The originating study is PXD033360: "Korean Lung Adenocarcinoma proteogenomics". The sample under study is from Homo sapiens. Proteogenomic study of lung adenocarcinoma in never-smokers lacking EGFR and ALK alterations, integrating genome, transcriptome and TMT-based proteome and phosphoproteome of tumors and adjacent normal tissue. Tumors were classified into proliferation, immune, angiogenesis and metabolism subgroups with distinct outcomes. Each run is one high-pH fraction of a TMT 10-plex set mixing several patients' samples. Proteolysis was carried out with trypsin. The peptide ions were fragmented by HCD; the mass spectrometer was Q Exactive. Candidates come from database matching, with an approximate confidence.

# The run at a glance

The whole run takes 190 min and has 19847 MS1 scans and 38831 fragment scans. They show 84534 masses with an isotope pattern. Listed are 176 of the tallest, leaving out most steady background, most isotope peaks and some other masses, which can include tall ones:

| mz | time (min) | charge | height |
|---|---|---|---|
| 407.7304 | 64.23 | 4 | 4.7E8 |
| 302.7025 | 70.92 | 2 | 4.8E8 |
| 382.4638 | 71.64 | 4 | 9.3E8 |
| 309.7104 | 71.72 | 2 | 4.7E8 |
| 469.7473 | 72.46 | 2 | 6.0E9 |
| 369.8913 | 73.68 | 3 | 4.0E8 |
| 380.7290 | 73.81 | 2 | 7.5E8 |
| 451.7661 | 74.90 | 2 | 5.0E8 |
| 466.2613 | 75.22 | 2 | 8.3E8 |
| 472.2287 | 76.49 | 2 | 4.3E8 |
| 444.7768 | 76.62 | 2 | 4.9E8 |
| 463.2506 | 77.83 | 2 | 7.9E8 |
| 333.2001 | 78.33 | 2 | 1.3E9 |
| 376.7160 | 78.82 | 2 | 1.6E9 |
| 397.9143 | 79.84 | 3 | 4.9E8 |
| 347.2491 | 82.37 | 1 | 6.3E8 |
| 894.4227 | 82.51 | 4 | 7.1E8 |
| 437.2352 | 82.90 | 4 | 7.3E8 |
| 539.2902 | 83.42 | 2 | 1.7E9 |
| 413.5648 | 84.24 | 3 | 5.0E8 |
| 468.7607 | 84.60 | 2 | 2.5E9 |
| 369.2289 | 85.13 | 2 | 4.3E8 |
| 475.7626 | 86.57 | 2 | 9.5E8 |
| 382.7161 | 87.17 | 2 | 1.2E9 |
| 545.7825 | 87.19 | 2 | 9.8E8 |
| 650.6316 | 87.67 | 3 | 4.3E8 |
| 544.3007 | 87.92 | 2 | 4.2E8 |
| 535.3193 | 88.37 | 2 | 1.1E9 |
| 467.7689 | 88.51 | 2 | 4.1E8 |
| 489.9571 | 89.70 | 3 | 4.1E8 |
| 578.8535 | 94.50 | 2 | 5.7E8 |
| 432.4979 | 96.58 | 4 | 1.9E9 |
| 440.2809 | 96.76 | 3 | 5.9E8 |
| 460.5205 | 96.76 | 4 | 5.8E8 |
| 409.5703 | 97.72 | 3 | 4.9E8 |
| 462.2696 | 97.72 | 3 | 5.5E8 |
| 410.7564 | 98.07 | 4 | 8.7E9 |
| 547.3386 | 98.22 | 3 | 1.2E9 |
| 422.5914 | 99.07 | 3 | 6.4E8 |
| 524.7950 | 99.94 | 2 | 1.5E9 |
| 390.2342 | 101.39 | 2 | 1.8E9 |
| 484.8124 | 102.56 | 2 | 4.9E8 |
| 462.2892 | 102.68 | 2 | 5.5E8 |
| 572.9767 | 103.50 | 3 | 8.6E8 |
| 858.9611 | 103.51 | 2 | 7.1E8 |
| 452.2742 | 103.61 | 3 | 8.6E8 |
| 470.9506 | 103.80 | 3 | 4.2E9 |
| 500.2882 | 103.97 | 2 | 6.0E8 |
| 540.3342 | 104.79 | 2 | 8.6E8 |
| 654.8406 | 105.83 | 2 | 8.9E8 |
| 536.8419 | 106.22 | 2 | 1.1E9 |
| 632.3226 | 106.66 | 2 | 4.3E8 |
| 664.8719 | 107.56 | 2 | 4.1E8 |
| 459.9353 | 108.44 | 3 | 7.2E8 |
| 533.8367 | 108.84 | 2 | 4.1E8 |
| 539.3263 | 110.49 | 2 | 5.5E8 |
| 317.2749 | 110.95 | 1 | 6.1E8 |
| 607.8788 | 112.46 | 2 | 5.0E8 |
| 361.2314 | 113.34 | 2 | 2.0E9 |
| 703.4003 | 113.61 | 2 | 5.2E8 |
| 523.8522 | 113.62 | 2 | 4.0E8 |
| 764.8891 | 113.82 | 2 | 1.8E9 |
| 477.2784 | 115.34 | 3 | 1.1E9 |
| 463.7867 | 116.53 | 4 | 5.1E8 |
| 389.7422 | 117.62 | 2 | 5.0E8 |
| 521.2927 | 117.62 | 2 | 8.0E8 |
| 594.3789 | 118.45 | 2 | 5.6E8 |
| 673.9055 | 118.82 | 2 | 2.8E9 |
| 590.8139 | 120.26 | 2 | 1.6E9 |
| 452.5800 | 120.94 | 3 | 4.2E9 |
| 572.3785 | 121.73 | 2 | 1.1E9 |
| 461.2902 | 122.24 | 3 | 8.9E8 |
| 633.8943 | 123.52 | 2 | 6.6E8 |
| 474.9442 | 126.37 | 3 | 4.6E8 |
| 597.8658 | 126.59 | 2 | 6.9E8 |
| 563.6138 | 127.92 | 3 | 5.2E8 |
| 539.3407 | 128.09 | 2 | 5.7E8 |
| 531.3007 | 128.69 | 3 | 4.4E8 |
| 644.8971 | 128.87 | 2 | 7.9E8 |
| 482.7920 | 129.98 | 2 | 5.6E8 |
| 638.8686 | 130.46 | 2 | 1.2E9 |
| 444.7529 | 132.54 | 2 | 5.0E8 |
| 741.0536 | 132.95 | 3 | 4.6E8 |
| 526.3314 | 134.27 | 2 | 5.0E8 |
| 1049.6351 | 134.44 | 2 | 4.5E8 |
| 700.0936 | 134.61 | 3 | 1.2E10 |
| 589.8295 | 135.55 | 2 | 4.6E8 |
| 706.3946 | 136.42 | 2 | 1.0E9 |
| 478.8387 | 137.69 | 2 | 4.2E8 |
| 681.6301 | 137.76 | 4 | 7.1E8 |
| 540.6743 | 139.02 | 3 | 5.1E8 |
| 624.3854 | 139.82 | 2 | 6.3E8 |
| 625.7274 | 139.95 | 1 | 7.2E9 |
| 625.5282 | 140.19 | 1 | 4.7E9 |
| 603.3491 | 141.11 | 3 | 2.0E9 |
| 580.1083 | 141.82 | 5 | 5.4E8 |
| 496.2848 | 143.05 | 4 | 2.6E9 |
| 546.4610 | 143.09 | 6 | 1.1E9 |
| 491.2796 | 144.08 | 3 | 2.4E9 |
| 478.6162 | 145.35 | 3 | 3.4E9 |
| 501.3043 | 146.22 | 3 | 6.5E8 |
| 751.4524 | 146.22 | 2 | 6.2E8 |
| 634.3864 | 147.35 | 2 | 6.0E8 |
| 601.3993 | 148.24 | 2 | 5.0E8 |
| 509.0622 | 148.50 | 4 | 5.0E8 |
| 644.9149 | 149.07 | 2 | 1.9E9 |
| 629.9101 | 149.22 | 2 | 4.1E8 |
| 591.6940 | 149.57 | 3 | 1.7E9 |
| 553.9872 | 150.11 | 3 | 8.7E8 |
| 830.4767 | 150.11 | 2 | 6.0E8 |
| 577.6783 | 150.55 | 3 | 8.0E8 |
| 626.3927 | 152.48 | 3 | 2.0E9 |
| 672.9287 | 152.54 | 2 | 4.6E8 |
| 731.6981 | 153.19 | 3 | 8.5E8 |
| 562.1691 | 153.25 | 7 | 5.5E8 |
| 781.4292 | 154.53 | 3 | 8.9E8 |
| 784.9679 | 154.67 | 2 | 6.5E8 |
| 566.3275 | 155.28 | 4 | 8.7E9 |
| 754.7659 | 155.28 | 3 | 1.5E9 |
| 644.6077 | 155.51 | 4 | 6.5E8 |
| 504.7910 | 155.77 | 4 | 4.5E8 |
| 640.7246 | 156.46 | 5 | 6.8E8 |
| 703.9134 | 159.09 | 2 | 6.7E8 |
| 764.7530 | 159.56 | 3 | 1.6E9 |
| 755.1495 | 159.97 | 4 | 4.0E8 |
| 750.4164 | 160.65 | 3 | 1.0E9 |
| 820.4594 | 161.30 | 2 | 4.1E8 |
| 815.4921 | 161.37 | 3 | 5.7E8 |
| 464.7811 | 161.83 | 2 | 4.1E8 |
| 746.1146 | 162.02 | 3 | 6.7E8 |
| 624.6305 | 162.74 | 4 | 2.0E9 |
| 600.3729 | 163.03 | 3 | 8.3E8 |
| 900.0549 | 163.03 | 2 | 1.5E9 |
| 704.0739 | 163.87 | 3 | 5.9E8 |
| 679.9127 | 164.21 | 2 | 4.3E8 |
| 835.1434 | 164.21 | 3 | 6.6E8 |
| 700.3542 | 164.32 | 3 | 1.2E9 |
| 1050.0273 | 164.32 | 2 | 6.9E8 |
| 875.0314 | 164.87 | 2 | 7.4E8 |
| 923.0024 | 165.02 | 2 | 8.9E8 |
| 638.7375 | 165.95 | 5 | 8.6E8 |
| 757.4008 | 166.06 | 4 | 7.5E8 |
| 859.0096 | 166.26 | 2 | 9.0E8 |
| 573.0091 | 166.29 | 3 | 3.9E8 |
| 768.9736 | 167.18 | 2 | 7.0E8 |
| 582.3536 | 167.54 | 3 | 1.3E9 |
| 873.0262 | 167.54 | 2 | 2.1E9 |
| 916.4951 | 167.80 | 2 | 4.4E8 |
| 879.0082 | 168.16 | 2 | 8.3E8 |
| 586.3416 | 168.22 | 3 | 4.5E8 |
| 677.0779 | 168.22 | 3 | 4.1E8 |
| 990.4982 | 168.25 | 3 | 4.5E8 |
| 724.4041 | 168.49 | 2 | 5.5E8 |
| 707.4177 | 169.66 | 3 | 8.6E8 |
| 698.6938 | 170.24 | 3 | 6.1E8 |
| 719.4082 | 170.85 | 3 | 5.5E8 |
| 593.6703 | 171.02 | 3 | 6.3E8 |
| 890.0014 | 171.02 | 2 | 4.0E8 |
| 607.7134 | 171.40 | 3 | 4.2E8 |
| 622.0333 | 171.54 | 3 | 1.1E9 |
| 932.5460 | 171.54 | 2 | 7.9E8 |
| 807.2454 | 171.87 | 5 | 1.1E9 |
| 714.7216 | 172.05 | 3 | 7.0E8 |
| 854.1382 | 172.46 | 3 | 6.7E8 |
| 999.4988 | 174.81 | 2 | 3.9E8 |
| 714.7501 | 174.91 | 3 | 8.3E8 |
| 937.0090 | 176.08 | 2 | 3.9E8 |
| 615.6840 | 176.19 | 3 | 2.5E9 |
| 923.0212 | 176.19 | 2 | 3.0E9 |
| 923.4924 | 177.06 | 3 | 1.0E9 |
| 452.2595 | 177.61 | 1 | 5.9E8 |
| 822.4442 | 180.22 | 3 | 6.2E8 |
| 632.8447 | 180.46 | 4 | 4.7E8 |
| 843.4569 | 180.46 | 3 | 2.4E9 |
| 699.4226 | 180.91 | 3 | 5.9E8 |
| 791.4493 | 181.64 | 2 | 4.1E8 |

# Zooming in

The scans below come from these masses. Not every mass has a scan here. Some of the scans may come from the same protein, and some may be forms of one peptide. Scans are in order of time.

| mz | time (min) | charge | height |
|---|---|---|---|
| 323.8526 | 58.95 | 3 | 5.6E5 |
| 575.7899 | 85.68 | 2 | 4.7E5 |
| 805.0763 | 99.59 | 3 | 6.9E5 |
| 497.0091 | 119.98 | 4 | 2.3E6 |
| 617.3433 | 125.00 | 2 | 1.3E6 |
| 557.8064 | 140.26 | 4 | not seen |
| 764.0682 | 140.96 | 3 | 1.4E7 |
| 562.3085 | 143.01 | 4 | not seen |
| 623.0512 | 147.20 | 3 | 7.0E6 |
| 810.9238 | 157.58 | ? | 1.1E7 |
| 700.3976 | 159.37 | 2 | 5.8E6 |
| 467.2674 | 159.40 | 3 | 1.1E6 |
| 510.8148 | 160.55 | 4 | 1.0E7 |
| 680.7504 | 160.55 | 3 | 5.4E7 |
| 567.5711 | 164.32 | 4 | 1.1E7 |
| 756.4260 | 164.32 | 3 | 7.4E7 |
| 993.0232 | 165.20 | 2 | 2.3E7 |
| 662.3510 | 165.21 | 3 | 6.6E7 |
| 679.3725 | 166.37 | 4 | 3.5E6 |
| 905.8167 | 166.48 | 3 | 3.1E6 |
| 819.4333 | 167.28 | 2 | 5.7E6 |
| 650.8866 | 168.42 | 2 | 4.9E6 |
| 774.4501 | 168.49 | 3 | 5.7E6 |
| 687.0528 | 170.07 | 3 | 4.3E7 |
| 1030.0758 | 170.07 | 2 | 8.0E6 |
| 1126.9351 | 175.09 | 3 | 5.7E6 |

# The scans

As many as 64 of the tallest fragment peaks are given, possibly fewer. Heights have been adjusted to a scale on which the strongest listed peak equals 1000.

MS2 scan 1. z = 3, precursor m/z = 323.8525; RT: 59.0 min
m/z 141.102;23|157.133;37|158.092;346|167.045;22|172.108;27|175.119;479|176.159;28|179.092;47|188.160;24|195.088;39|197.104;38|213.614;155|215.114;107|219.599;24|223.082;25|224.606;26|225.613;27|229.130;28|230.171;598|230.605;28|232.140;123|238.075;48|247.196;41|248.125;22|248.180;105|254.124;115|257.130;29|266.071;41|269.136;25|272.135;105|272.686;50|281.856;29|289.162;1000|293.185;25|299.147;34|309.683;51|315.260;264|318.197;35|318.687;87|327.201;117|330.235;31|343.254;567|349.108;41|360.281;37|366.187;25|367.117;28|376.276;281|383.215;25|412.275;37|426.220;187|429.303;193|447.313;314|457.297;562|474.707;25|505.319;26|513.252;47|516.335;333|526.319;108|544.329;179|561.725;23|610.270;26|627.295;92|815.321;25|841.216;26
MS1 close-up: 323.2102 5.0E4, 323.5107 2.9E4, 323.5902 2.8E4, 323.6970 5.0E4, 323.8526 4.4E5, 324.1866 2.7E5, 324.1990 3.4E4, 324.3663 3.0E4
Peak annotations: 175.119 y1 +R, 232.140 y2 +G, 289.162 y3 +G, 426.220 y4 +H, 213.614 y4 2+, 513.252 y5 +S, 257.130 y5 2+, 627.295 y6 +N, 343.254 b1 +[+229.1629]-L, 457.297 b2 +N, 544.329 b3 +S, 158.092 y1-NH3, 215.114 y2-NH3, 272.135 y3-NH3, 248.125 y5-H2O 2+, 610.270 y6-NH3, 526.319 b3-H2O, 315.260 a1, 429.303 a2, 516.335 a3, 195.088 HG internal, 230.171 intact tag
Call: [+229.1629]-LNSHGGR (99%)

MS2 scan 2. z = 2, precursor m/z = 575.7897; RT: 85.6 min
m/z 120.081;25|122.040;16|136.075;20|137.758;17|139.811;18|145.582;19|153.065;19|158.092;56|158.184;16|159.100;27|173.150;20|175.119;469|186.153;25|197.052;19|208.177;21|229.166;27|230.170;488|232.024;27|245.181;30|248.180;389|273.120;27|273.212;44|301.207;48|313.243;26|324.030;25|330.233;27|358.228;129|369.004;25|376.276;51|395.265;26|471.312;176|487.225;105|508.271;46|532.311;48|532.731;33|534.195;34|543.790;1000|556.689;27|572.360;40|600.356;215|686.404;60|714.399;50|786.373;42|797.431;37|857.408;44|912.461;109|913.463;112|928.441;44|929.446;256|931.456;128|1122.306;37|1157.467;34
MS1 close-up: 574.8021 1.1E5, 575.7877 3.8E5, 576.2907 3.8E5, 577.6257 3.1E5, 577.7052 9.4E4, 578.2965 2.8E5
Peak annotations: 175.119 y1 +R, 301.207 b1 +[+229.1629]-A, 358.228 b2 +G, 471.312 b3 +L, 600.356 b4 +E, 714.399 b5 +N, 158.092 y1-NH3, 273.120 y2-NH3, 487.225 y4-CH4SO, 534.195 y4-NH3, 786.373 y7-CH4SO, 797.431 b6-CH4SO, 912.461 b7-CH4SO, 273.212 a1, 330.233 a2, 572.360 a4, 686.404 a5, 543.790 prec-CH4SO 2+, 230.170 intact tag, 913.463 b7-CH4SO isotope
Call: [+229.1629]-AGLENM[+15.9949]DR (99%)

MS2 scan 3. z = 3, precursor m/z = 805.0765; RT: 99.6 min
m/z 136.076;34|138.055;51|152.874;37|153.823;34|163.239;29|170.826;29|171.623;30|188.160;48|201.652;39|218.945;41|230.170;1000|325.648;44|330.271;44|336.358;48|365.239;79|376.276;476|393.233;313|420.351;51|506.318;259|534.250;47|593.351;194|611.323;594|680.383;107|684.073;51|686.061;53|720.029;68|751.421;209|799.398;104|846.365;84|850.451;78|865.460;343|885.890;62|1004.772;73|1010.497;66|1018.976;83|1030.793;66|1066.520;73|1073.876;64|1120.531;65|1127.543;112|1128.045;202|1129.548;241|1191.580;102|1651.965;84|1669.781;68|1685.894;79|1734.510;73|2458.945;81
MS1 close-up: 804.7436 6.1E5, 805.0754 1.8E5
Peak annotations: 376.276 y1 +K[+229.1629], 850.451 y6, 611.323 y9 2+ +NRT, 1010.497 y17 2+, 393.233 b1 +[+229.1629]-Y, 506.318 b2 +L, 593.351 b3 +S, 680.383 b4 +S, 751.421 b5 +A, 865.460 b6 +N, 1191.580 b9 +PND, 1018.976 b17 2+, 365.239 a1, 136.076 Y immonium, 230.170 intact tag
Call: [+229.1629]-YLSSANPNDNRTSSNADK[+229.1629] selected as M+1 (99%)

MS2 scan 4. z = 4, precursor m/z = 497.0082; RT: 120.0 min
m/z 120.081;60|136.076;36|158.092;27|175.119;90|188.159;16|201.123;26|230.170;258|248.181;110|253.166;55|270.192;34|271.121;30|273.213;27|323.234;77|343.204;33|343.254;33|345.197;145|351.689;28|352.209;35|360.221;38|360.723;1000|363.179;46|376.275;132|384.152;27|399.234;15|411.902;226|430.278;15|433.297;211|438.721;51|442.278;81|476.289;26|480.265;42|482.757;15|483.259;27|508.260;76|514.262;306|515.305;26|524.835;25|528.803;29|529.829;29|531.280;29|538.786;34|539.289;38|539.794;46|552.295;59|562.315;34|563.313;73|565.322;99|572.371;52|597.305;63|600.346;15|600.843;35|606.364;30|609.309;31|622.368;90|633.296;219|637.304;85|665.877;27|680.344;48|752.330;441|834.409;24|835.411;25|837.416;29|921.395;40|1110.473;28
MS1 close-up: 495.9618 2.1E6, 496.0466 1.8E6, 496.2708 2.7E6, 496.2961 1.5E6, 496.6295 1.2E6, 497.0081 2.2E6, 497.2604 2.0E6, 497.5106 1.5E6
Peak annotations: 376.275 y1 +K[+229.1629], 433.297 y2 +G, 360.723 y4 2+ +MR, 482.757 y6 2+ +ED, 411.902 y8 3+ +LR, 345.197 b1 +[+229.1629]-D, 508.260 b2 +Y, 637.304 b3 +E, 752.330 b4 +D, 633.296 b8 2+, 572.371 y3-NH3, 352.209 y4-NH3 2+, 552.295 y7-NH3 2+, 480.265 a2, 609.309 a3, 270.192 LR internal, 399.234 LRE internal, 514.262 EDLR internal, 136.076 Y immonium, 230.170 intact tag
Call: [+229.1629]-DYEDLREDMRGK[+229.1629] (99%)

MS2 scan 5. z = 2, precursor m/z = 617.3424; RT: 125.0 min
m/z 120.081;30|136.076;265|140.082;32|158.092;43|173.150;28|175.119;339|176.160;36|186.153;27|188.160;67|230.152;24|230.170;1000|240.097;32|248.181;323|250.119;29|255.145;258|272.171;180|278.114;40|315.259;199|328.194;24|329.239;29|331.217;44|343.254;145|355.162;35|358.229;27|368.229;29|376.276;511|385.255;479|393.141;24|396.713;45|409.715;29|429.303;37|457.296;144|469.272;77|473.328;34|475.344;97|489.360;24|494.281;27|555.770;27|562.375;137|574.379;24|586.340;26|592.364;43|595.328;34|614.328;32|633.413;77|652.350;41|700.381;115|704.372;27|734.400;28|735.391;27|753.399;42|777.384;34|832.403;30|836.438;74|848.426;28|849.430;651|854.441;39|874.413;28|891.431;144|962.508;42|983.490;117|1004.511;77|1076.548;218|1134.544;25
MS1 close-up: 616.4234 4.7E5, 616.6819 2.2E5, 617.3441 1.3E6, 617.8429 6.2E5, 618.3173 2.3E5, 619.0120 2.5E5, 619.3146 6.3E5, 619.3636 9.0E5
Peak annotations: 175.119 y1 +R, 272.171 y2 +P, 385.255 y3 +I, 614.328 y6 +GGD, 777.384 y7 +Y, 891.431 y8 +N, 343.254 b1 +[+229.1629]-I, 457.296 b2 +N, 734.400 b5 +YGG, 849.430 b6 +D, 962.508 b7 +I, 158.092 y1-NH3, 255.145 y2-NH3, 368.229 y3-NH3, 832.403 b6-NH3, 315.259 a1, 429.303 a2, 592.364 a3, 250.119 NY-CO internal, 278.114 NY internal, 393.141 YGGD internal, 136.076 Y immonium, 230.170 intact tag
Call: [+229.1629]-INYGGDIPR (99%)

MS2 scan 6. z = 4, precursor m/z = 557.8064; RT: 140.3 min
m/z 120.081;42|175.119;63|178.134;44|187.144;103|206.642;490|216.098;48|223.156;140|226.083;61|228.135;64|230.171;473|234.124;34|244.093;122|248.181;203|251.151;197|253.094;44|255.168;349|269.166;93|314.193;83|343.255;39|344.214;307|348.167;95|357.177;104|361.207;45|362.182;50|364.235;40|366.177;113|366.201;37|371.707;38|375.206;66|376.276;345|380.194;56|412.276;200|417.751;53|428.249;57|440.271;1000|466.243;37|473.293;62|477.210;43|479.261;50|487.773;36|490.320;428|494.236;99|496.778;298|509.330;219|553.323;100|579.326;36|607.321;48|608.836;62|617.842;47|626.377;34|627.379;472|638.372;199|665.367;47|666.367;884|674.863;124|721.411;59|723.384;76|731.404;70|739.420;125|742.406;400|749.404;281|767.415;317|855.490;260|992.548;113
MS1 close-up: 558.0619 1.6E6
Peak annotations: 376.276 y1 +K[+229.1629], 490.320 y2 +N, 627.379 y3 +H, 314.193 y3 2+, 742.406 y4 +D, 371.707 y4 2+, 855.490 y5 +L, 428.249 y5 2+, 992.548 y6 +H, 496.778 y6 2+, 553.323 y7 2+ +L, 617.842 y8 2+ +E, 674.863 y9 2+ +N, 731.404 y10 2+ +L, 440.271 b2 +[+229.1629]-D[-18.0106]L, 666.367 b4 +PE, 767.415 b5 +T, 473.293 y2-NH3, 487.773 y6-H2O 2+, 608.836 y8-H2O 2+, 749.404 b5-H2O, 412.276 a2, 509.330 a3, 638.372 a4, 739.420 a5, 216.098 NE-CO internal, 223.156 LH-CO internal, 226.083 NE-H2O internal, 228.135 LN internal, 244.093 NE internal, 251.151 LH internal, 253.094 DH internal, 357.177 LNE internal, 362.182 ELH-H2O internal, 364.235 LHL internal, 366.177 HLD internal, 380.194 ELH internal, 479.261 LHLD internal, 494.236 NELH internal, 230.171 intact tag
Call: [+229.1629]-D[-18.0106]LPETLNELHLDHNK[+229.1629] (85%) / other (15%)

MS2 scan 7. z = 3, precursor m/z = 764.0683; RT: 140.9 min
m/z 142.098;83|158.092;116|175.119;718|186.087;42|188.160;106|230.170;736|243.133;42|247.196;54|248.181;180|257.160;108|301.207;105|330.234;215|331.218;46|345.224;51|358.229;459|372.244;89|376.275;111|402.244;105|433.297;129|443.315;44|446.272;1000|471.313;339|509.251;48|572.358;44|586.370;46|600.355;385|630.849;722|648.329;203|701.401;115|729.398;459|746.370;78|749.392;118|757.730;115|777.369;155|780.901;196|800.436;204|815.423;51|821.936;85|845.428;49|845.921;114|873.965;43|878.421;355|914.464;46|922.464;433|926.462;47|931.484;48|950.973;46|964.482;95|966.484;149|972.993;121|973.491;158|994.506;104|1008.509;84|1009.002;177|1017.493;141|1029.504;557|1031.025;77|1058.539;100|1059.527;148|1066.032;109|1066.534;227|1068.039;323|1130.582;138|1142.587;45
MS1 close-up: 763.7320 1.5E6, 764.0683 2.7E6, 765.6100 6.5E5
Peak annotations: 175.119 y1 +R, 345.224 y3 +AV, 446.272 y4 +T, 648.329 y6 +SD, 777.369 y7 +E, 878.421 y8 +T, 630.849 y11 2+ +LLR, 780.901 y14 2+ +AND, 845.428 y15 2+ +E, 966.484 y17 2+ +LE, 358.229 b1 +[+229.1629]-Q, 471.313 b2 +L, 600.355 b3 +E, 729.398 b4 +E, 800.436 b5 +A, 1029.504 b7 +ND, 1142.587 b8 +L, 922.464 b14 2+, 972.993 b15 2+ +T, 1008.509 b16 2+ +A, 158.092 y1-NH3, 257.160 y2-NH3, 1017.493 y9-NH3, 509.251 y9-NH3 2+, 1130.582 y10-NH3, 964.482 b15-NH3 2+, 330.234 a1, 443.315 a2, 572.358 a3, 701.401 a4, 757.730 prec-H2O 3+, 186.087 AN internal, 243.133 LE internal, 230.170 intact tag, 973.491 b15 2+ isotope, 1009.002 b16 2+ isotope
Call: [+229.1629]-QLEEANDLLRTESDTAVR selected as M+1 (99%)

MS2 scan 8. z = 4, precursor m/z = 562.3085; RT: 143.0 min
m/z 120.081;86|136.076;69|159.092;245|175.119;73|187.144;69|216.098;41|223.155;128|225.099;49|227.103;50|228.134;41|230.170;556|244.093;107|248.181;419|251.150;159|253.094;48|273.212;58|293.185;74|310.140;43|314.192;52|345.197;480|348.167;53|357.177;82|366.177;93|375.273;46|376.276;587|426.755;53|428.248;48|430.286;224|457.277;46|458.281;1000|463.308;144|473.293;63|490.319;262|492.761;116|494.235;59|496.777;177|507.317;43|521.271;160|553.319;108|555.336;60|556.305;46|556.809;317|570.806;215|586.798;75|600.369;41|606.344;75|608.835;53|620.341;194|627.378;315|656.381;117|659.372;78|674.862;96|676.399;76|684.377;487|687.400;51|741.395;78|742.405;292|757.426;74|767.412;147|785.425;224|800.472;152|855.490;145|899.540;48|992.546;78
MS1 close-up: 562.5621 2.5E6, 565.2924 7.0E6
Relative to scan 6, this peptide measures about 18.01 Da heavier. The peaks in common include that scan's y3 2+, y4, y5, y5 2+, y6, y6 2+, y7 2+ and y9 2+. Shifted by that mass: scan 6's b2 to 458.281, b4 to 684.377, b5 to 785.425.
Peak annotations: 376.276 y1 +K[+229.1629], 490.319 y2 +N, 627.378 y3 +H, 314.192 y3 2+, 742.405 y4 +D, 855.490 y5 +L, 428.248 y5 2+, 992.546 y6 +H, 496.777 y6 2+, 553.319 y7 2+ +L, 674.862 y9 2+ +NE, 345.197 b1 +[+229.1629]-D, 458.281 b2 +L, 555.336 b3 +P, 684.377 b4 +E, 785.425 b5 +T, 473.293 y2-NH3, 608.835 y8-H2O 2+, 767.412 b5-H2O, 430.286 a2, 656.381 a4, 757.426 a5, 216.098 NE-CO internal, 223.155 LH-CO internal, 225.099 DH-CO internal, 227.103 PE internal, 228.134 LN internal, 244.093 NE internal, 251.150 LH internal, 253.094 DH internal, 357.177 LNE internal, 366.177 HLD internal, 494.235 NELH internal, 230.170 intact tag
Call: [+229.1629]-DLPETLNELHLDHNK[+229.1629] (99%)
Another precursor seems to contribute: [+229.1629]-ITLQDVVSHSK[+229.1629], 3+, precursor 562.34. Ions: 463.308 y2, 600.369 y3, 687.400 y4, 800.472 b5, 899.540 b6

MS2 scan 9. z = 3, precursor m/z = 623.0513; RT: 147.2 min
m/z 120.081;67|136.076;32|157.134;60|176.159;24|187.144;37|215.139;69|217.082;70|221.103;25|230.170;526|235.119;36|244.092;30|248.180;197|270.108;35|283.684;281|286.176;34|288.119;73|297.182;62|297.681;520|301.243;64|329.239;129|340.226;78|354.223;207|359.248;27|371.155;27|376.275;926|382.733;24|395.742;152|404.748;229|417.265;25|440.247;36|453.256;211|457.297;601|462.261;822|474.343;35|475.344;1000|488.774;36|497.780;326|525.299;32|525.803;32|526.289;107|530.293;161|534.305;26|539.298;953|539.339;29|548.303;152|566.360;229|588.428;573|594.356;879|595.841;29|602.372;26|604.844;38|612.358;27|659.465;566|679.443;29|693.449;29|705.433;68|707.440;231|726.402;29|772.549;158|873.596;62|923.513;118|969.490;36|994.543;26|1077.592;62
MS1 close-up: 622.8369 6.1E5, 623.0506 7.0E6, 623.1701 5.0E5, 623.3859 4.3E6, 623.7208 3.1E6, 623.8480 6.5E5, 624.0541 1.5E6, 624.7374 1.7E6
Peak annotations: 376.275 y1 +K[+229.1629], 475.344 y2 +V, 588.428 y3 +I, 659.465 y4 +A, 772.549 y5 +L, 873.596 y6 +T, 329.239 b1 +[+229.1629]-V, 457.297 b2 +Q, 594.356 b3 +H, 297.681 b3 2+, 707.440 b4 +I, 354.223 b4 2+, 404.748 b5 2+ +T, 923.513 b6 +D, 462.261 b6 2+, 994.543 b7 +A, 497.780 b7 2+, 548.303 b8 2+ +T, 604.844 b9 2+ +L, 359.248 y1-NH3, 395.742 b5-H2O 2+, 453.256 b6-H2O 2+, 488.774 b7-H2O 2+, 1077.592 b8-H2O, 539.298 b8-H2O 2+, 595.841 b9-H2O 2+, 301.243 a1, 566.360 a3, 679.443 a4, 187.144 IT-CO internal, 215.139 IT internal, 217.082 TD internal, 270.108 TDA-H2O internal, 286.176 ATL internal, 288.119 TDA internal, 230.170 intact tag
Call: [+229.1629]-VQHITDATLAIVK[+229.1629] (99%)

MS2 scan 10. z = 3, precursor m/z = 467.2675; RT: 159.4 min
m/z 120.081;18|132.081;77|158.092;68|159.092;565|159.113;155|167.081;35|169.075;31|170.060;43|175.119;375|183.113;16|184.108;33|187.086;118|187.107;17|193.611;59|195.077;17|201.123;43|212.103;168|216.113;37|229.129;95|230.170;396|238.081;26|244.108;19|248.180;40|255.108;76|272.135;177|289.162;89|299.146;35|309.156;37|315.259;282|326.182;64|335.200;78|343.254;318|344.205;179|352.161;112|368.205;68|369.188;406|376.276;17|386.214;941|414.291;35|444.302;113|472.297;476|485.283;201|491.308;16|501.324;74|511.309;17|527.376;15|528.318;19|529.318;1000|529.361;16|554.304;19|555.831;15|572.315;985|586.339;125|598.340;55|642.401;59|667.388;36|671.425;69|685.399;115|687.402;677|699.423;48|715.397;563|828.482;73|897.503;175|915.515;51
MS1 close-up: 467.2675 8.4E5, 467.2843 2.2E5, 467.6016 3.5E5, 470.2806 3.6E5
Peak annotations: 175.119 y1 +R, 289.162 y2 +N, 386.214 y3 +P, 193.611 y3 2+, 485.283 y4 +V, 572.315 y5 +S, 685.399 y6 +L, 343.254 b1 +[+229.1629]-I, 472.297 b2 +E, 529.318 b3 +G, 715.397 b4 +W, 828.482 b5 +L, 915.515 b6 +S, 158.092 y1-NH3, 272.135 y2-NH3, 368.205 y3-H2O, 369.188 y3-NH3, 554.304 y5-H2O, 667.388 y6-H2O, 511.309 b3-H2O, 897.503 b6-H2O, 315.259 a1, 444.302 a2, 501.324 a3, 687.402 a4, 159.113 SV-CO internal, 183.113 LS-H2O internal, 184.108 PN-CO internal, 187.107 SV internal, 201.123 LS internal, 212.103 PN internal, 216.113 GW-CO internal, 244.108 GW internal, 159.092 W immonium, 230.170 intact tag
Call: [+229.1629]-IEGWLSVPNR (99%)

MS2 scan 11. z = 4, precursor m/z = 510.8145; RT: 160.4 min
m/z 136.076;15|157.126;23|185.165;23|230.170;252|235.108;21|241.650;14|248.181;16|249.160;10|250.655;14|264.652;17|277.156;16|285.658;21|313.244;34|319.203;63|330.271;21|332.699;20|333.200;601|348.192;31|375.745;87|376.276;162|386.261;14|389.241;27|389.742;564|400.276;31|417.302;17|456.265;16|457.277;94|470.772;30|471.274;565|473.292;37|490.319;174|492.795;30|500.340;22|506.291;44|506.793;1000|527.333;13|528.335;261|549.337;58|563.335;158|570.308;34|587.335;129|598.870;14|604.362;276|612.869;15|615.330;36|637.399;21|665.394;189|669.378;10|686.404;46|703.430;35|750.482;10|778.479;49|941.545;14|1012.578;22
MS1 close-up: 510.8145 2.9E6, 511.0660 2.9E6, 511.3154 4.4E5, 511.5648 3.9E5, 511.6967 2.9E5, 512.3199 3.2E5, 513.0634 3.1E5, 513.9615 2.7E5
Peak annotations: 376.276 y1 +K[+229.1629], 490.319 y2 +N, 604.362 y3 +N, 703.430 y4 +V, 400.276 b2 +[+229.1629]-GL, 528.335 b3 +Q, 665.394 b4 +H, 333.200 b4 2+, 778.479 b5 +L, 389.742 b5 2+, 941.545 b6 +Y, 471.274 b6 2+, 1012.578 b7 +A, 506.793 b7 2+, 563.335 b8 2+ +L, 612.869 b9 2+ +V, 473.292 y2-NH3, 587.335 y3-NH3, 686.404 y4-NH3, 500.340 a3, 637.399 a4, 750.482 a5, 235.108 YA internal, 249.160 LY-CO internal, 277.156 LY internal, 348.192 LYA internal, 136.076 Y immonium, 230.170 intact tag
Call: [+229.1629]-GLQHLYALVLVNNK[+229.1629] (99%)

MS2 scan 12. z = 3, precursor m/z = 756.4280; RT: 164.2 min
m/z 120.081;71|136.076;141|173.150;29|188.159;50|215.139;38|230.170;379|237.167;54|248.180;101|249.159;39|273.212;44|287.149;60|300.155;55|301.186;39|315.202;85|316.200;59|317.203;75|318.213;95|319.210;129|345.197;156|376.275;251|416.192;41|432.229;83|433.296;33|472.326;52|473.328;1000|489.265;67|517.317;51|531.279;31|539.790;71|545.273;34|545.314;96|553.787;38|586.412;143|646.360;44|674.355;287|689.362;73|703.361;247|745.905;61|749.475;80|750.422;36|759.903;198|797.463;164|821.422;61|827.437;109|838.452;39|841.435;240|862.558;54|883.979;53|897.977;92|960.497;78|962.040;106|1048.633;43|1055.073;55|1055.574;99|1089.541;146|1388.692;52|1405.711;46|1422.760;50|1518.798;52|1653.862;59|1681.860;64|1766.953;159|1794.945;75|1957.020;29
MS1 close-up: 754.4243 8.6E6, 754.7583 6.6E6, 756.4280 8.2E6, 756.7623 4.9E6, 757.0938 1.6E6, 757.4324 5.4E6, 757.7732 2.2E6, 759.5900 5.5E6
Peak annotations: 376.275 y1 +K[+229.1629], 473.328 y2 +P, 237.167 y2 2+, 586.412 y3 +L, 749.475 y4 +Y, 862.558 y5 +L, 797.463 y11 2+, 962.040 y14 2+ +SLE, 345.197 b1 +[+229.1629]-D, 432.229 b2 +S, 545.314 b3 +L, 674.355 b4 +E, 821.422 b5 +F, 489.265 b6 2+ +R, 553.787 b7 2+ +E, 1405.711 b10 +IGE, 703.361 b10 2+, 1518.798 b11 +L, 759.903 b11 2+, 1681.860 b12 +Y, 841.435 b12 2+, 1794.945 b13 +L, 897.977 b13 2+, 960.497 b6-NH3, 1089.541 b7-NH3, 545.273 b7-NH3 2+, 1388.692 b10-NH3, 317.203 a1, 517.317 a3, 646.360 a4, 1653.862 a12, 1766.953 a13, 750.422 prec-H2O 3+, 300.155 EIG internal, 120.081 F immonium, 136.076 Y immonium, 230.170 intact tag
Call: [+229.1629]-DSLEFREIGELYLPK[+229.1629] (99%)

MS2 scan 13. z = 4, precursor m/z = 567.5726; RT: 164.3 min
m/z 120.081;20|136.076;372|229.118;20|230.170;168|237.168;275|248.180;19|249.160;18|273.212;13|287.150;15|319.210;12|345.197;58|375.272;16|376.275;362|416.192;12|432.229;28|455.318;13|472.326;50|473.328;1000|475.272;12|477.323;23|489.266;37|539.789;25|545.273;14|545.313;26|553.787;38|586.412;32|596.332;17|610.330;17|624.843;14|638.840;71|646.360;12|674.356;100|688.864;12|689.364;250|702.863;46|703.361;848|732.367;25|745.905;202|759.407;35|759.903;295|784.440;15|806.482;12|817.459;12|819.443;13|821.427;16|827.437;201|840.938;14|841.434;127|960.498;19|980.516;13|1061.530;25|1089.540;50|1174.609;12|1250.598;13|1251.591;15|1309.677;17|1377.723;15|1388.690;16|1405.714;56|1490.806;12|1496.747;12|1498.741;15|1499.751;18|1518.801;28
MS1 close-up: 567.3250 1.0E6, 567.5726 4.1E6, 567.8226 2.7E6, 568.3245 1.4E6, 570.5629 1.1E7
The same neutral mass as scan 12, in a different charge state and at about the same time. The peaks in common include scan 12's b10 2+, b11, b11 2+, b12 2+, y1, y2, y2 2+ and y3.
Peak annotations: 376.275 y1 +K[+229.1629], 473.328 y2 +P, 237.168 y2 2+, 586.412 y3 +L, 345.197 b1 +[+229.1629]-D, 432.229 b2 +S, 545.313 b3 +L, 674.356 b4 +E, 821.427 b5 +F, 489.266 b6 2+ +R, 553.787 b7 2+ +E, 610.330 b8 2+ +I, 638.840 b9 2+ +G, 1405.714 b10 +E, 703.361 b10 2+, 1518.801 b11 +L, 759.903 b11 2+, 841.434 b12 2+ +Y, 455.318 y2-H2O, 960.498 b6-NH3, 1089.540 b7-NH3, 545.273 b7-NH3 2+, 1388.690 b10-NH3, 646.360 a4, 1377.723 a10, 1490.806 a11, 120.081 F immonium, 136.076 Y immonium, 230.170 intact tag
Call: [+229.1629]-DSLEFREIGELYLPK[+229.1629] (99%)

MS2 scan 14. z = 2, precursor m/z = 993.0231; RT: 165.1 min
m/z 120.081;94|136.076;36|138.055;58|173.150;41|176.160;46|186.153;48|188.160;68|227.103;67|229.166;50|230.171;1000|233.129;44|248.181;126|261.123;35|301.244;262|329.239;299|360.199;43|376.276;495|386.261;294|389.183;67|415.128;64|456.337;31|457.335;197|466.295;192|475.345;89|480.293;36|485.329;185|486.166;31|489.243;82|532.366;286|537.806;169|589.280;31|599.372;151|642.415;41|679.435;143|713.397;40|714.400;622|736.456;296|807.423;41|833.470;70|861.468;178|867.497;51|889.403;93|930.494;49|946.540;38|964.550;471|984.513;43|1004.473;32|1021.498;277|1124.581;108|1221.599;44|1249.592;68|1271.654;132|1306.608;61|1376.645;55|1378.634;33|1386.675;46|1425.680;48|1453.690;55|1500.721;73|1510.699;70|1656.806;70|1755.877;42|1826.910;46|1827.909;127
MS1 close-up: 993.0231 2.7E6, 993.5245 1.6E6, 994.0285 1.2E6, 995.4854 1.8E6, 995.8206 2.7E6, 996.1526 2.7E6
Peak annotations: 376.276 y1 +K[+229.1629], 475.345 y2 +V, 532.366 y3 +G, 679.435 y4 +F, 736.456 y5 +G, 867.497 y6 +M, 964.550 y7 +P, 1124.581 y8 +C[+57.0215], 1271.654 y9 +F, 1386.675 y10 +D, 1500.721 y11 +N, 1656.806 y13 +GV, 329.239 b1 +[+229.1629]-V, 386.261 b2 +G, 485.329 b3 +V, 599.372 b4 +N, 714.400 b5 +D, 861.468 b6 +F, 1021.498 b7 +C[+57.0215], 1249.592 b9 +PM, 1306.608 b10 +G, 1453.690 b11 +F, 1510.699 b12 +G, 1004.473 b7-NH3, 301.244 a1, 457.335 a3, 833.470 a6, 1221.599 a9, 1425.680 a11, 984.513 prec-NH3 2+, 589.280 PMGFGV internal, 120.081 F immonium, 230.171 intact tag
Call: [+229.1629]-VGVNDFC[+57.0215]PMGFGVK[+229.1629] (99%)

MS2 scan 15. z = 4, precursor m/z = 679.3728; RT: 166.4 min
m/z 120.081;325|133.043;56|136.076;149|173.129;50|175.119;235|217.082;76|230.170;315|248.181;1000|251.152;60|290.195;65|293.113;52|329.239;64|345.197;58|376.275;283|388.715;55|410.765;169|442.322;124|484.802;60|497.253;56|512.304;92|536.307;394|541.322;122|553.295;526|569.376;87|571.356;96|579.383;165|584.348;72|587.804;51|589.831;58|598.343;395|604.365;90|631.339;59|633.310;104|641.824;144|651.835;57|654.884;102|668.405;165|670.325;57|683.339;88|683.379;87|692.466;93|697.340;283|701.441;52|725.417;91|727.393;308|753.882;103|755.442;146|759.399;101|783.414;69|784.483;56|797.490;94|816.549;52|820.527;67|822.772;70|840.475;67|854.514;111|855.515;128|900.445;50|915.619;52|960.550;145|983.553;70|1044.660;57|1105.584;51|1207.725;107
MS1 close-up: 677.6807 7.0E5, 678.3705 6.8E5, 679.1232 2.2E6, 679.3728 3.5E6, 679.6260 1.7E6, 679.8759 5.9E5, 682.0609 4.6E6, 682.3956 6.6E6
Peak annotations: 175.119 y1 +R, 571.356 y5, 668.405 y6 +P, 755.442 y7 +S, 854.514 y8 +V, 983.553 y9 +E, 512.304 b3 +[+229.1629]-GPQ, 727.393 b6 +TGG, 840.475 b7 +I, 120.081 F immonium, 230.170 intact tag, 855.515 y8 isotope
Call: [+229.1629]-GPQTGGISGLDSFGNLEVSPPVTVR selected as M+1 (85%) / [+229.1629]-GPQTGGISGLDSFGN[+0.9840]LEVSPPVTVR (5%)

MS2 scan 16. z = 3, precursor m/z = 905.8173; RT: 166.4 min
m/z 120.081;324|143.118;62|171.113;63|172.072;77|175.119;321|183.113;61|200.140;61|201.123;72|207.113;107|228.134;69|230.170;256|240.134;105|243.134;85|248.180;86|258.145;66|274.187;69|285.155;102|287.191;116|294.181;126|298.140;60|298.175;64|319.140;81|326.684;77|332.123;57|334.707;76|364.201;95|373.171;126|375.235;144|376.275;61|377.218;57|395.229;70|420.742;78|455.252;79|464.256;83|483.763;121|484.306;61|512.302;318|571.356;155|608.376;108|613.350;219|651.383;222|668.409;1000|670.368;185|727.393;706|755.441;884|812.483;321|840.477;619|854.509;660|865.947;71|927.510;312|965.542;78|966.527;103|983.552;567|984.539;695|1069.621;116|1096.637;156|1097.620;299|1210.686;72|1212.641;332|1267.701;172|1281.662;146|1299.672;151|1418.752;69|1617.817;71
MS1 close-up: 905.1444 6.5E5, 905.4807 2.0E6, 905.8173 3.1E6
Peak annotations: 175.119 y1 +R, 274.187 y2 +V, 375.235 y3 +T, 571.356 y5 +PV, 668.409 y6 +P, 334.707 y6 2+, 755.441 y7 +S, 854.509 y8 +V, 983.552 y9 +E, 1096.637 y10 +L, 1210.686 y11 +N, 1267.701 y12 +G, 287.191 b1 +[+229.1629]-G, 512.302 b3 +PQ, 613.350 b4 +T, 670.368 b5 +G, 727.393 b6 +G, 840.477 b7 +I, 927.510 b8 +S, 984.539 b9 +G, 1097.620 b10 +L, 1212.641 b11 +D, 1299.672 b12 +S, 1617.817 b15 +FGN, 651.383 y6-NH3, 965.542 y9-H2O, 483.763 y9-NH3 2+, 966.527 b9-H2O, 1281.662 b12-H2O, 484.306 a3, 812.483 a7, 1069.621 a10, 143.118 GI-CO internal, 171.113 GI internal, 172.072 GN internal, 183.113 IS-H2O internal, 200.140 NL-CO internal, 201.123 IS internal, 228.134 NL internal, 240.134 GIS-H2O internal, 243.134 LE internal, 258.145 GIS internal, 285.155 GNL internal, 294.181 PPV internal, 298.175 PVT internal, 319.140 FGN internal, 373.171 SGLD internal, 395.229 PPVT internal, 120.081 F immonium, 230.170 intact tag
Call: [+229.1629]-GPQTGGISGLDSFGNLEVSPPVTVR selected as M+2 (99%)

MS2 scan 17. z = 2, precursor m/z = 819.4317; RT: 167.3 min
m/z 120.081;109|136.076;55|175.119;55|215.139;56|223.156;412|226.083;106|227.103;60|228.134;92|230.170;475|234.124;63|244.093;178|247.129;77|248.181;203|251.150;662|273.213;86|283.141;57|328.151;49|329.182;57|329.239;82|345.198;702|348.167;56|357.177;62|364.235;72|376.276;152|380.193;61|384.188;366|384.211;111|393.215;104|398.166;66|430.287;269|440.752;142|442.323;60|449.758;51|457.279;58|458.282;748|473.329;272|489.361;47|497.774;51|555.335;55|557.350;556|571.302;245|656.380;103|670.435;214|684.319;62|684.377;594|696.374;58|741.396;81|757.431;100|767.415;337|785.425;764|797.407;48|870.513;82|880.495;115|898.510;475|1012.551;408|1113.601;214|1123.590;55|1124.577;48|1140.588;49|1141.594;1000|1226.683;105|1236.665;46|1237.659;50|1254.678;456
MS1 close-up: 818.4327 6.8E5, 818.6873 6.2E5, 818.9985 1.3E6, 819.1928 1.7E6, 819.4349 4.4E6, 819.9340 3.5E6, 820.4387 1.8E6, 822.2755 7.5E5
Against scan 8, the neutral mass is about 608.36 Da lighter. Recurring here: scan 8's b1, b2, b3, b4 and b5. Moved by the same mass: that scan's y5 to 247.129 (y2 here), y6 to 384.188 (y3 here).
Peak annotations: 247.129 y2 +LD, 384.188 y3 +H, 345.198 b1 +[+229.1629]-D, 458.282 b2 +L, 555.335 b3 +P, 684.377 b4 +E, 785.425 b5 +T, 898.510 b6 +L, 1012.551 b7 +N, 1141.594 b8 +E, 1254.678 b9 +L, 696.374 b10 2+ +H, 767.415 b5-H2O, 880.495 b6-H2O, 1123.590 b8-H2O, 1124.577 b8-NH3, 1236.665 b9-H2O, 1237.659 b9-NH3, 430.287 a2, 656.380 a4, 757.431 a5, 870.513 a6, 1113.601 a8, 1226.683 a9, 215.139 TL internal, 223.156 LH-CO internal, 226.083 NE-H2O internal, 227.103 PE internal, 228.134 LN internal, 244.093 NE internal, 251.150 LH internal, 328.151 PET internal, 329.182 TLN internal, 357.177 LNE internal, 364.235 LHL internal, 380.193 ELH internal, 684.319 PETLNE internal, 230.170 intact tag
Call: [+229.1629]-DLPETLNELHLD (99%)

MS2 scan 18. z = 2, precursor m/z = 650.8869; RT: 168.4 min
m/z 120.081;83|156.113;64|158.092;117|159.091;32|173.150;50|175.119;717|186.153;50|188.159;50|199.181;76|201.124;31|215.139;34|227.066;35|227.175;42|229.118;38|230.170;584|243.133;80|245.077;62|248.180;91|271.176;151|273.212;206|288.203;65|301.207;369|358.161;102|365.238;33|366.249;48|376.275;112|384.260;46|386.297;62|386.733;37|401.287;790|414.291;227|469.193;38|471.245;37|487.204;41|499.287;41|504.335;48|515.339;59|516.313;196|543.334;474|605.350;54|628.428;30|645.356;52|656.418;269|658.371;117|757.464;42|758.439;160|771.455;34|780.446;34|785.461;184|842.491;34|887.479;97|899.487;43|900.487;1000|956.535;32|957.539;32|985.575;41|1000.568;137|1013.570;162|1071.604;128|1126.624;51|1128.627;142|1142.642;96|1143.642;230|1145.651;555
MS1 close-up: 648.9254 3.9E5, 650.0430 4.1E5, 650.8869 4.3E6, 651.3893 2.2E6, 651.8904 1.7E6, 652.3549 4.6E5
Peak annotations: 175.119 y1 +R, 288.203 y2 +L, 401.287 y3 +L, 516.313 y4 +D, 645.356 y5 +E, 758.439 y6 +L, 887.479 y7 +E, 1000.568 y8 +I, 301.207 b1 +[+229.1629]-A, 414.291 b2 +I, 543.334 b3 +E, 656.418 b4 +L, 785.461 b5 +E, 900.487 b6 +D, 1013.570 b7 +L, 158.092 y1-NH3, 271.176 y2-NH3, 384.260 y3-NH3, 499.287 y4-NH3, 273.212 a1, 386.297 a2, 515.339 a3, 757.464 a5, 985.575 a7, 199.181 LL-CO internal, 201.124 DL-CO internal, 215.139 IE-CO internal, 227.066 ED-H2O internal, 227.175 LL internal, 229.118 DL internal, 243.133 IE internal, 245.077 ED internal, 358.161 LED internal, 471.245 LEDL internal, 487.204 ELED internal, 230.170 intact tag
Call: [+229.1629]-AIELEDLLR (99%)

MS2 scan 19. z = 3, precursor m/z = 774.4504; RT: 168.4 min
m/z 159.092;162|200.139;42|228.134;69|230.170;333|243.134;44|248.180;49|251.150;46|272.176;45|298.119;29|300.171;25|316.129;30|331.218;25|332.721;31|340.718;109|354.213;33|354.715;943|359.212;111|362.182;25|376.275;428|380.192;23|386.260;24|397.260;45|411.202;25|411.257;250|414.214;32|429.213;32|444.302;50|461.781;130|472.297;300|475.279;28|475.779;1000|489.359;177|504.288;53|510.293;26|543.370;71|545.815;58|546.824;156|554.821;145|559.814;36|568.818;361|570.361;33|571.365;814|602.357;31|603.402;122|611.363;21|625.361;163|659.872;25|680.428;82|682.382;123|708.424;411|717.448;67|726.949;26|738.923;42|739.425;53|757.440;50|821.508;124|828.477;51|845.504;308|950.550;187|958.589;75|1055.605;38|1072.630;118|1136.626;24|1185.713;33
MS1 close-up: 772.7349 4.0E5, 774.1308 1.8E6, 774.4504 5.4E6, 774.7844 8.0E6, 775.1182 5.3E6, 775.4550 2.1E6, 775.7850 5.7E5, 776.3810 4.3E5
Peak annotations: 376.275 y1 +K[+229.1629], 489.359 y2 +L, 603.402 y3 +N, 717.448 y4 +N, 845.504 y6 +AG, 958.589 y7 +L, 1072.630 y8 +N, 1185.713 y9 +L, 359.212 b1 +[+229.1629]-E, 472.297 b2 +L, 571.365 b3 +V, 708.424 b4 +H, 354.715 b4 2+, 821.508 b5 +L, 411.257 b5 2+, 950.550 b6 +E, 475.779 b6 2+, 1136.626 b7 +W, 568.818 b7 2+, 625.361 b8 2+ +L, 682.382 b9 2+ +N, 738.923 b10 2+ +L, 757.440 y5-NH3, 828.477 y6-NH3, 1055.605 y8-NH3, 559.814 b7-H2O 2+, 331.218 a1, 444.302 a2, 543.370 a3, 680.428 a4, 200.139 LN-CO internal, 228.134 LN internal, 243.134 LE internal, 251.150 HL internal, 272.176 WL-CO internal, 298.119 EW-H2O internal, 300.171 WL internal, 316.129 EW internal, 362.182 HLE-H2O internal, 380.192 HLE internal, 411.202 LEW-H2O internal, 414.214 WLN internal, 429.213 LEW internal, 159.092 W immonium, 230.170 intact tag, 739.425 b10 2+ isotope
Call: [+229.1629]-ELVHLEWLNLAGNNLK[+229.1629] (99%)

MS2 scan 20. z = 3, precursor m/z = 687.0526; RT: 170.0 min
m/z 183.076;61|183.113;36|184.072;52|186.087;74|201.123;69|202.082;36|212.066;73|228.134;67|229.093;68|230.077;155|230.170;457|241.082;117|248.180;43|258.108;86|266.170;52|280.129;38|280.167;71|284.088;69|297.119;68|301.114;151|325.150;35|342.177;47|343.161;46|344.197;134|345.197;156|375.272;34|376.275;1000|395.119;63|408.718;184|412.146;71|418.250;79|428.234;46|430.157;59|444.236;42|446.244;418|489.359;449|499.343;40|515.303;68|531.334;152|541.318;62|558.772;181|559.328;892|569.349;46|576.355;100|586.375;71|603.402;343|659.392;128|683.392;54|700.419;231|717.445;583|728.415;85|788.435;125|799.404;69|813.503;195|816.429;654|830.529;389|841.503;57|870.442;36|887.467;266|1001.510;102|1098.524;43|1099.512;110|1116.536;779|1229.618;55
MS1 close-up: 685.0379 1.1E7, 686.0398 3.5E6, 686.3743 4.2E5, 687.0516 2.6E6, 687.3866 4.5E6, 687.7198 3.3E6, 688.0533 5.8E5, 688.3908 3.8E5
Peak annotations: 376.275 y1 +K[+229.1629], 489.359 y2 +L, 603.402 y3 +N, 717.445 y4 +N, 830.529 y5 +L, 345.197 b1 +[+229.1629]-D, 446.244 b2 +T, 559.328 b3 +L, 816.429 b5 +QE, 887.467 b6 +A, 1001.510 b7 +N, 1116.536 b8 +D, 1229.618 b9 +I, 586.375 y3-NH3, 700.419 y4-NH3, 813.503 y5-NH3, 428.234 b2-H2O, 541.318 b3-H2O, 799.404 b5-NH3, 870.442 b6-NH3, 1098.524 b8-H2O, 1099.512 b8-NH3, 418.250 a2, 531.334 a3, 788.435 a5, 186.087 AN internal, 202.082 ND-CO internal, 228.134 LN internal, 229.093 NN internal, 230.077 ND internal, 258.108 QE internal, 301.114 AND internal, 342.177 LNN internal, 343.161 NDI internal, 430.157 EAND internal, 230.170 intact tag
Call: [+229.1629]-DTLQEANDILNNLK[+229.1629] (99%)

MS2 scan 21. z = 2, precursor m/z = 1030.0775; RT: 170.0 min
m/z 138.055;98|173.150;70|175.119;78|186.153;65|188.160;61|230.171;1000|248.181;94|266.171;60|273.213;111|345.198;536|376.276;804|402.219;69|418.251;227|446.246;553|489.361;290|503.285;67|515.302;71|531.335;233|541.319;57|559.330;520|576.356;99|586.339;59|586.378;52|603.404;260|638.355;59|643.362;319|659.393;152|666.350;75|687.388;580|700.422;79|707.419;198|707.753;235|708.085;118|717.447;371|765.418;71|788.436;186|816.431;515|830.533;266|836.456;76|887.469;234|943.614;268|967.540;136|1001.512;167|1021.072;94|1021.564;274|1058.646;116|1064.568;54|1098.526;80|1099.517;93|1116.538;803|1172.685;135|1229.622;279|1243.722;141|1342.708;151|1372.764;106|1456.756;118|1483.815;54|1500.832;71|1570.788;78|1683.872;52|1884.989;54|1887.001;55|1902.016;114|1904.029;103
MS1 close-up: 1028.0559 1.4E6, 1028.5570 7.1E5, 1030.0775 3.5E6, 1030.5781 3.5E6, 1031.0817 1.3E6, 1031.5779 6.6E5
The same neutral mass as scan 20, at another charge and at about the same time. Shared peaks include scan 20's b7, b8, b9, y1, y2, y3, y4 and y5.
Peak annotations: 376.276 y1 +K[+229.1629], 489.361 y2 +L, 603.404 y3 +N, 717.447 y4 +N, 830.533 y5 +L, 943.614 y6 +I, 1058.646 y7 +D, 1172.685 y8 +N, 1243.722 y9 +A, 1372.764 y10 +E, 1500.832 y11 +Q, 345.198 b1 +[+229.1629]-D, 446.246 b2 +T, 559.330 b3 +L, 687.388 b4 +Q, 816.431 b5 +E, 887.469 b6 +A, 1001.512 b7 +N, 1116.538 b8 +D, 1229.622 b9 +I, 1342.708 b10 +L, 1456.756 b11 +N, 1570.788 b12 +N, 1683.872 b13 +L, 586.378 y3-NH3, 700.422 y4-NH3, 541.319 b3-H2O, 1098.526 b8-H2O, 1099.517 b8-NH3, 418.251 a2, 531.335 a3, 659.393 a4, 788.436 a5, 1021.072 prec-H2O 2+, 1021.564 prec-NH3 2+, 230.171 intact tag
Call: [+229.1629]-DTLQEANDILNNLK[+229.1629] (99%)

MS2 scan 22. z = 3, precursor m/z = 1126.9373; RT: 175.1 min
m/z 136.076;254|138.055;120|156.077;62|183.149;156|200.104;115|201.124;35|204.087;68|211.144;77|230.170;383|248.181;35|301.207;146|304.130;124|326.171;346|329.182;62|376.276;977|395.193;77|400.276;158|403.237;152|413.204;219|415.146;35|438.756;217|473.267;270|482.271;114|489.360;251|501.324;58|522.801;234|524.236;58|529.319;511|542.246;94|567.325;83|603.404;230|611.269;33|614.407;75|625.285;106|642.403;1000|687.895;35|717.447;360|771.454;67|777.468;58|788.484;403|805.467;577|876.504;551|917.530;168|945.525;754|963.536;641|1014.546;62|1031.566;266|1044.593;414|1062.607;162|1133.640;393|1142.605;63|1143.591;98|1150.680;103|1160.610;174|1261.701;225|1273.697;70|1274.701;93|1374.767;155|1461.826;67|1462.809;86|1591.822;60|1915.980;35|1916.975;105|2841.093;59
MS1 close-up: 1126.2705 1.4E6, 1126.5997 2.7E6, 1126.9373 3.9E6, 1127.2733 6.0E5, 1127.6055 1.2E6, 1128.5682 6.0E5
Peak annotations: 376.276 y1 +K[+229.1629], 489.360 y2 +I, 603.404 y3 +N, 717.447 y4 +N, 788.484 y5 +A, 917.530 y6 +E, 1031.566 y7 +N, 1160.610 y8 +E, 1273.697 y9 +L, 1915.980 y15, 301.207 b1 +[+229.1629]-A, 400.276 b2 +V, 529.319 b3 +E, 642.403 b4 +I, 805.467 b5 +Y, 876.504 b6 +A, 963.536 b7 +S, 1062.607 b8 +V, 1133.640 b9 +A, 1261.701 b10 +Q, 1461.826 b12 +LS, 771.454 y5-NH3, 1014.546 y7-NH3, 1142.605 y8-H2O, 1143.591 y8-NH3, 945.525 b7-H2O, 1044.593 b8-H2O, 501.324 a3, 614.407 a4, 777.468 a5, 183.149 PL-CO internal, 200.104 AQ internal, 201.124 LS internal, 211.144 PL internal, 326.171 PLD internal, 329.182 QLS internal, 413.204 SPLD internal, 542.246 PLDSE internal, 136.076 Y immonium, 230.170 intact tag, 1274.701 y9 isotope, 1916.975 y15 isotope
Call: [+229.1629]-AVEIYASVAQLSPLDSETLENEANNIK[+229.1629] selected as M+2 (99%)

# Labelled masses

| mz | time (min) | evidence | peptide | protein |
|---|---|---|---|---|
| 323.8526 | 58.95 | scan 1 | [+229.1629]-LNSHGGR | TJP2 |
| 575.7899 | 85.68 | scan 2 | [+229.1629]-AGLENM[+15.9949]DR | FAAH |
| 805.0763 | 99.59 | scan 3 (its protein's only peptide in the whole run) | [+229.1629]-YLSSANPNDNRTSSNADK[+229.1629] selected as M+1 | ROCK1 (rests on one peptide) |
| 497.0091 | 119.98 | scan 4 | [+229.1629]-DYEDLREDMRGK[+229.1629] | LAMC1 |
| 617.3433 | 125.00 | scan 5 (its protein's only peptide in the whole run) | [+229.1629]-INYGGDIPR | SEC14L2 (rests on one peptide) |
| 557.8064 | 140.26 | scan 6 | [+229.1629]-D[-18.0106]LPETLNELHLDHNK[+229.1629] | BGN |
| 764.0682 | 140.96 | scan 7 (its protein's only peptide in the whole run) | [+229.1629]-QLEEANDLLRTESDTAVR selected as M+1 | ROCK1 (rests on one peptide) |
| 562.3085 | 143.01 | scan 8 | [+229.1629]-DLPETLNELHLDHNK[+229.1629] | BGN |
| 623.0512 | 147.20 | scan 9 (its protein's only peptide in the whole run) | [+229.1629]-VQHITDATLAIVK[+229.1629] | AGK (rests on one peptide) |
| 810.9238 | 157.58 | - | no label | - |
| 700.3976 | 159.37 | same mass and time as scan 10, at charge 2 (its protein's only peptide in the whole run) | [+229.1629]-IEGWLSVPNR | ROCK1 (rests on one peptide) |
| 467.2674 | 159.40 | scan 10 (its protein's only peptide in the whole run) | [+229.1629]-IEGWLSVPNR | ROCK1 (rests on one peptide) |
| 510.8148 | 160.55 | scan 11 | [+229.1629]-GLQHLYALVLVNNK[+229.1629] | BGN |
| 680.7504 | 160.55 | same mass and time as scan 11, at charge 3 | [+229.1629]-GLQHLYALVLVNNK[+229.1629] | BGN |
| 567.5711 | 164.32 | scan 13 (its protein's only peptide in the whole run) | [+229.1629]-DSLEFREIGELYLPK[+229.1629] | SERPINA3 (rests on one peptide) |
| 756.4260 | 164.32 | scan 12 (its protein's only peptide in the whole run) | [+229.1629]-DSLEFREIGELYLPK[+229.1629] | SERPINA3 (rests on one peptide) |
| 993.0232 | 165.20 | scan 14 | [+229.1629]-VGVNDFC[+57.0215]PMGFGVK[+229.1629] | BGN |
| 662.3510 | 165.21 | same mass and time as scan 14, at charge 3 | [+229.1629]-VGVNDFC[+57.0215]PMGFGVK[+229.1629] | BGN |
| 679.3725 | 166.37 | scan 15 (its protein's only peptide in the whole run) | [+229.1629]-GPQTGGISGLDSFGNLEVSPPVTVR selected as M+1 | PADI4 (rests on one peptide) |
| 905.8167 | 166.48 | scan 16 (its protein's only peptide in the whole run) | [+229.1629]-GPQTGGISGLDSFGNLEVSPPVTVR selected as M+2 | PADI4 (rests on one peptide) |
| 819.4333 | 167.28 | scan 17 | [+229.1629]-DLPETLNELHLD | BGN |
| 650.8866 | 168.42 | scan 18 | [+229.1629]-AIELEDLLR | BGN |
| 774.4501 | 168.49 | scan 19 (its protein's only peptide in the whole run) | [+229.1629]-ELVHLEWLNLAGNNLK[+229.1629] | CEP97 (rests on one peptide) |
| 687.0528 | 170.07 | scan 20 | [+229.1629]-DTLQEANDILNNLK[+229.1629] | LAMC1 |
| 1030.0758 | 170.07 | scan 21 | [+229.1629]-DTLQEANDILNNLK[+229.1629] | LAMC1 |
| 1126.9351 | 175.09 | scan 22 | [+229.1629]-AVEIYASVAQLSPLDSETLENEANNIK[+229.1629] selected as M+2 | LAMC1 |

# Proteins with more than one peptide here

- Scans 3, 7 and 10: 3 peptides of Rho-associated protein kinase 1 (ROCK1, Q13464). These scans cover residues 405-422, 546-563 and 1121-1130 of its 1354 residues.
- Scans 4, 20, 21 and 22: 3 peptides of Laminin subunit gamma-1 (LAMC1, P11047). These scans cover residues 1264-1290, 1306-1317 and 1358-1371 of its 1609 residues.
- Scans 6, 8, 11, 14, 17 and 18: 5 peptides of Biglycan (BGN, P21810). These scans cover residues 112-125, 226-240, 243-251 and 315-328 of its 368 residues.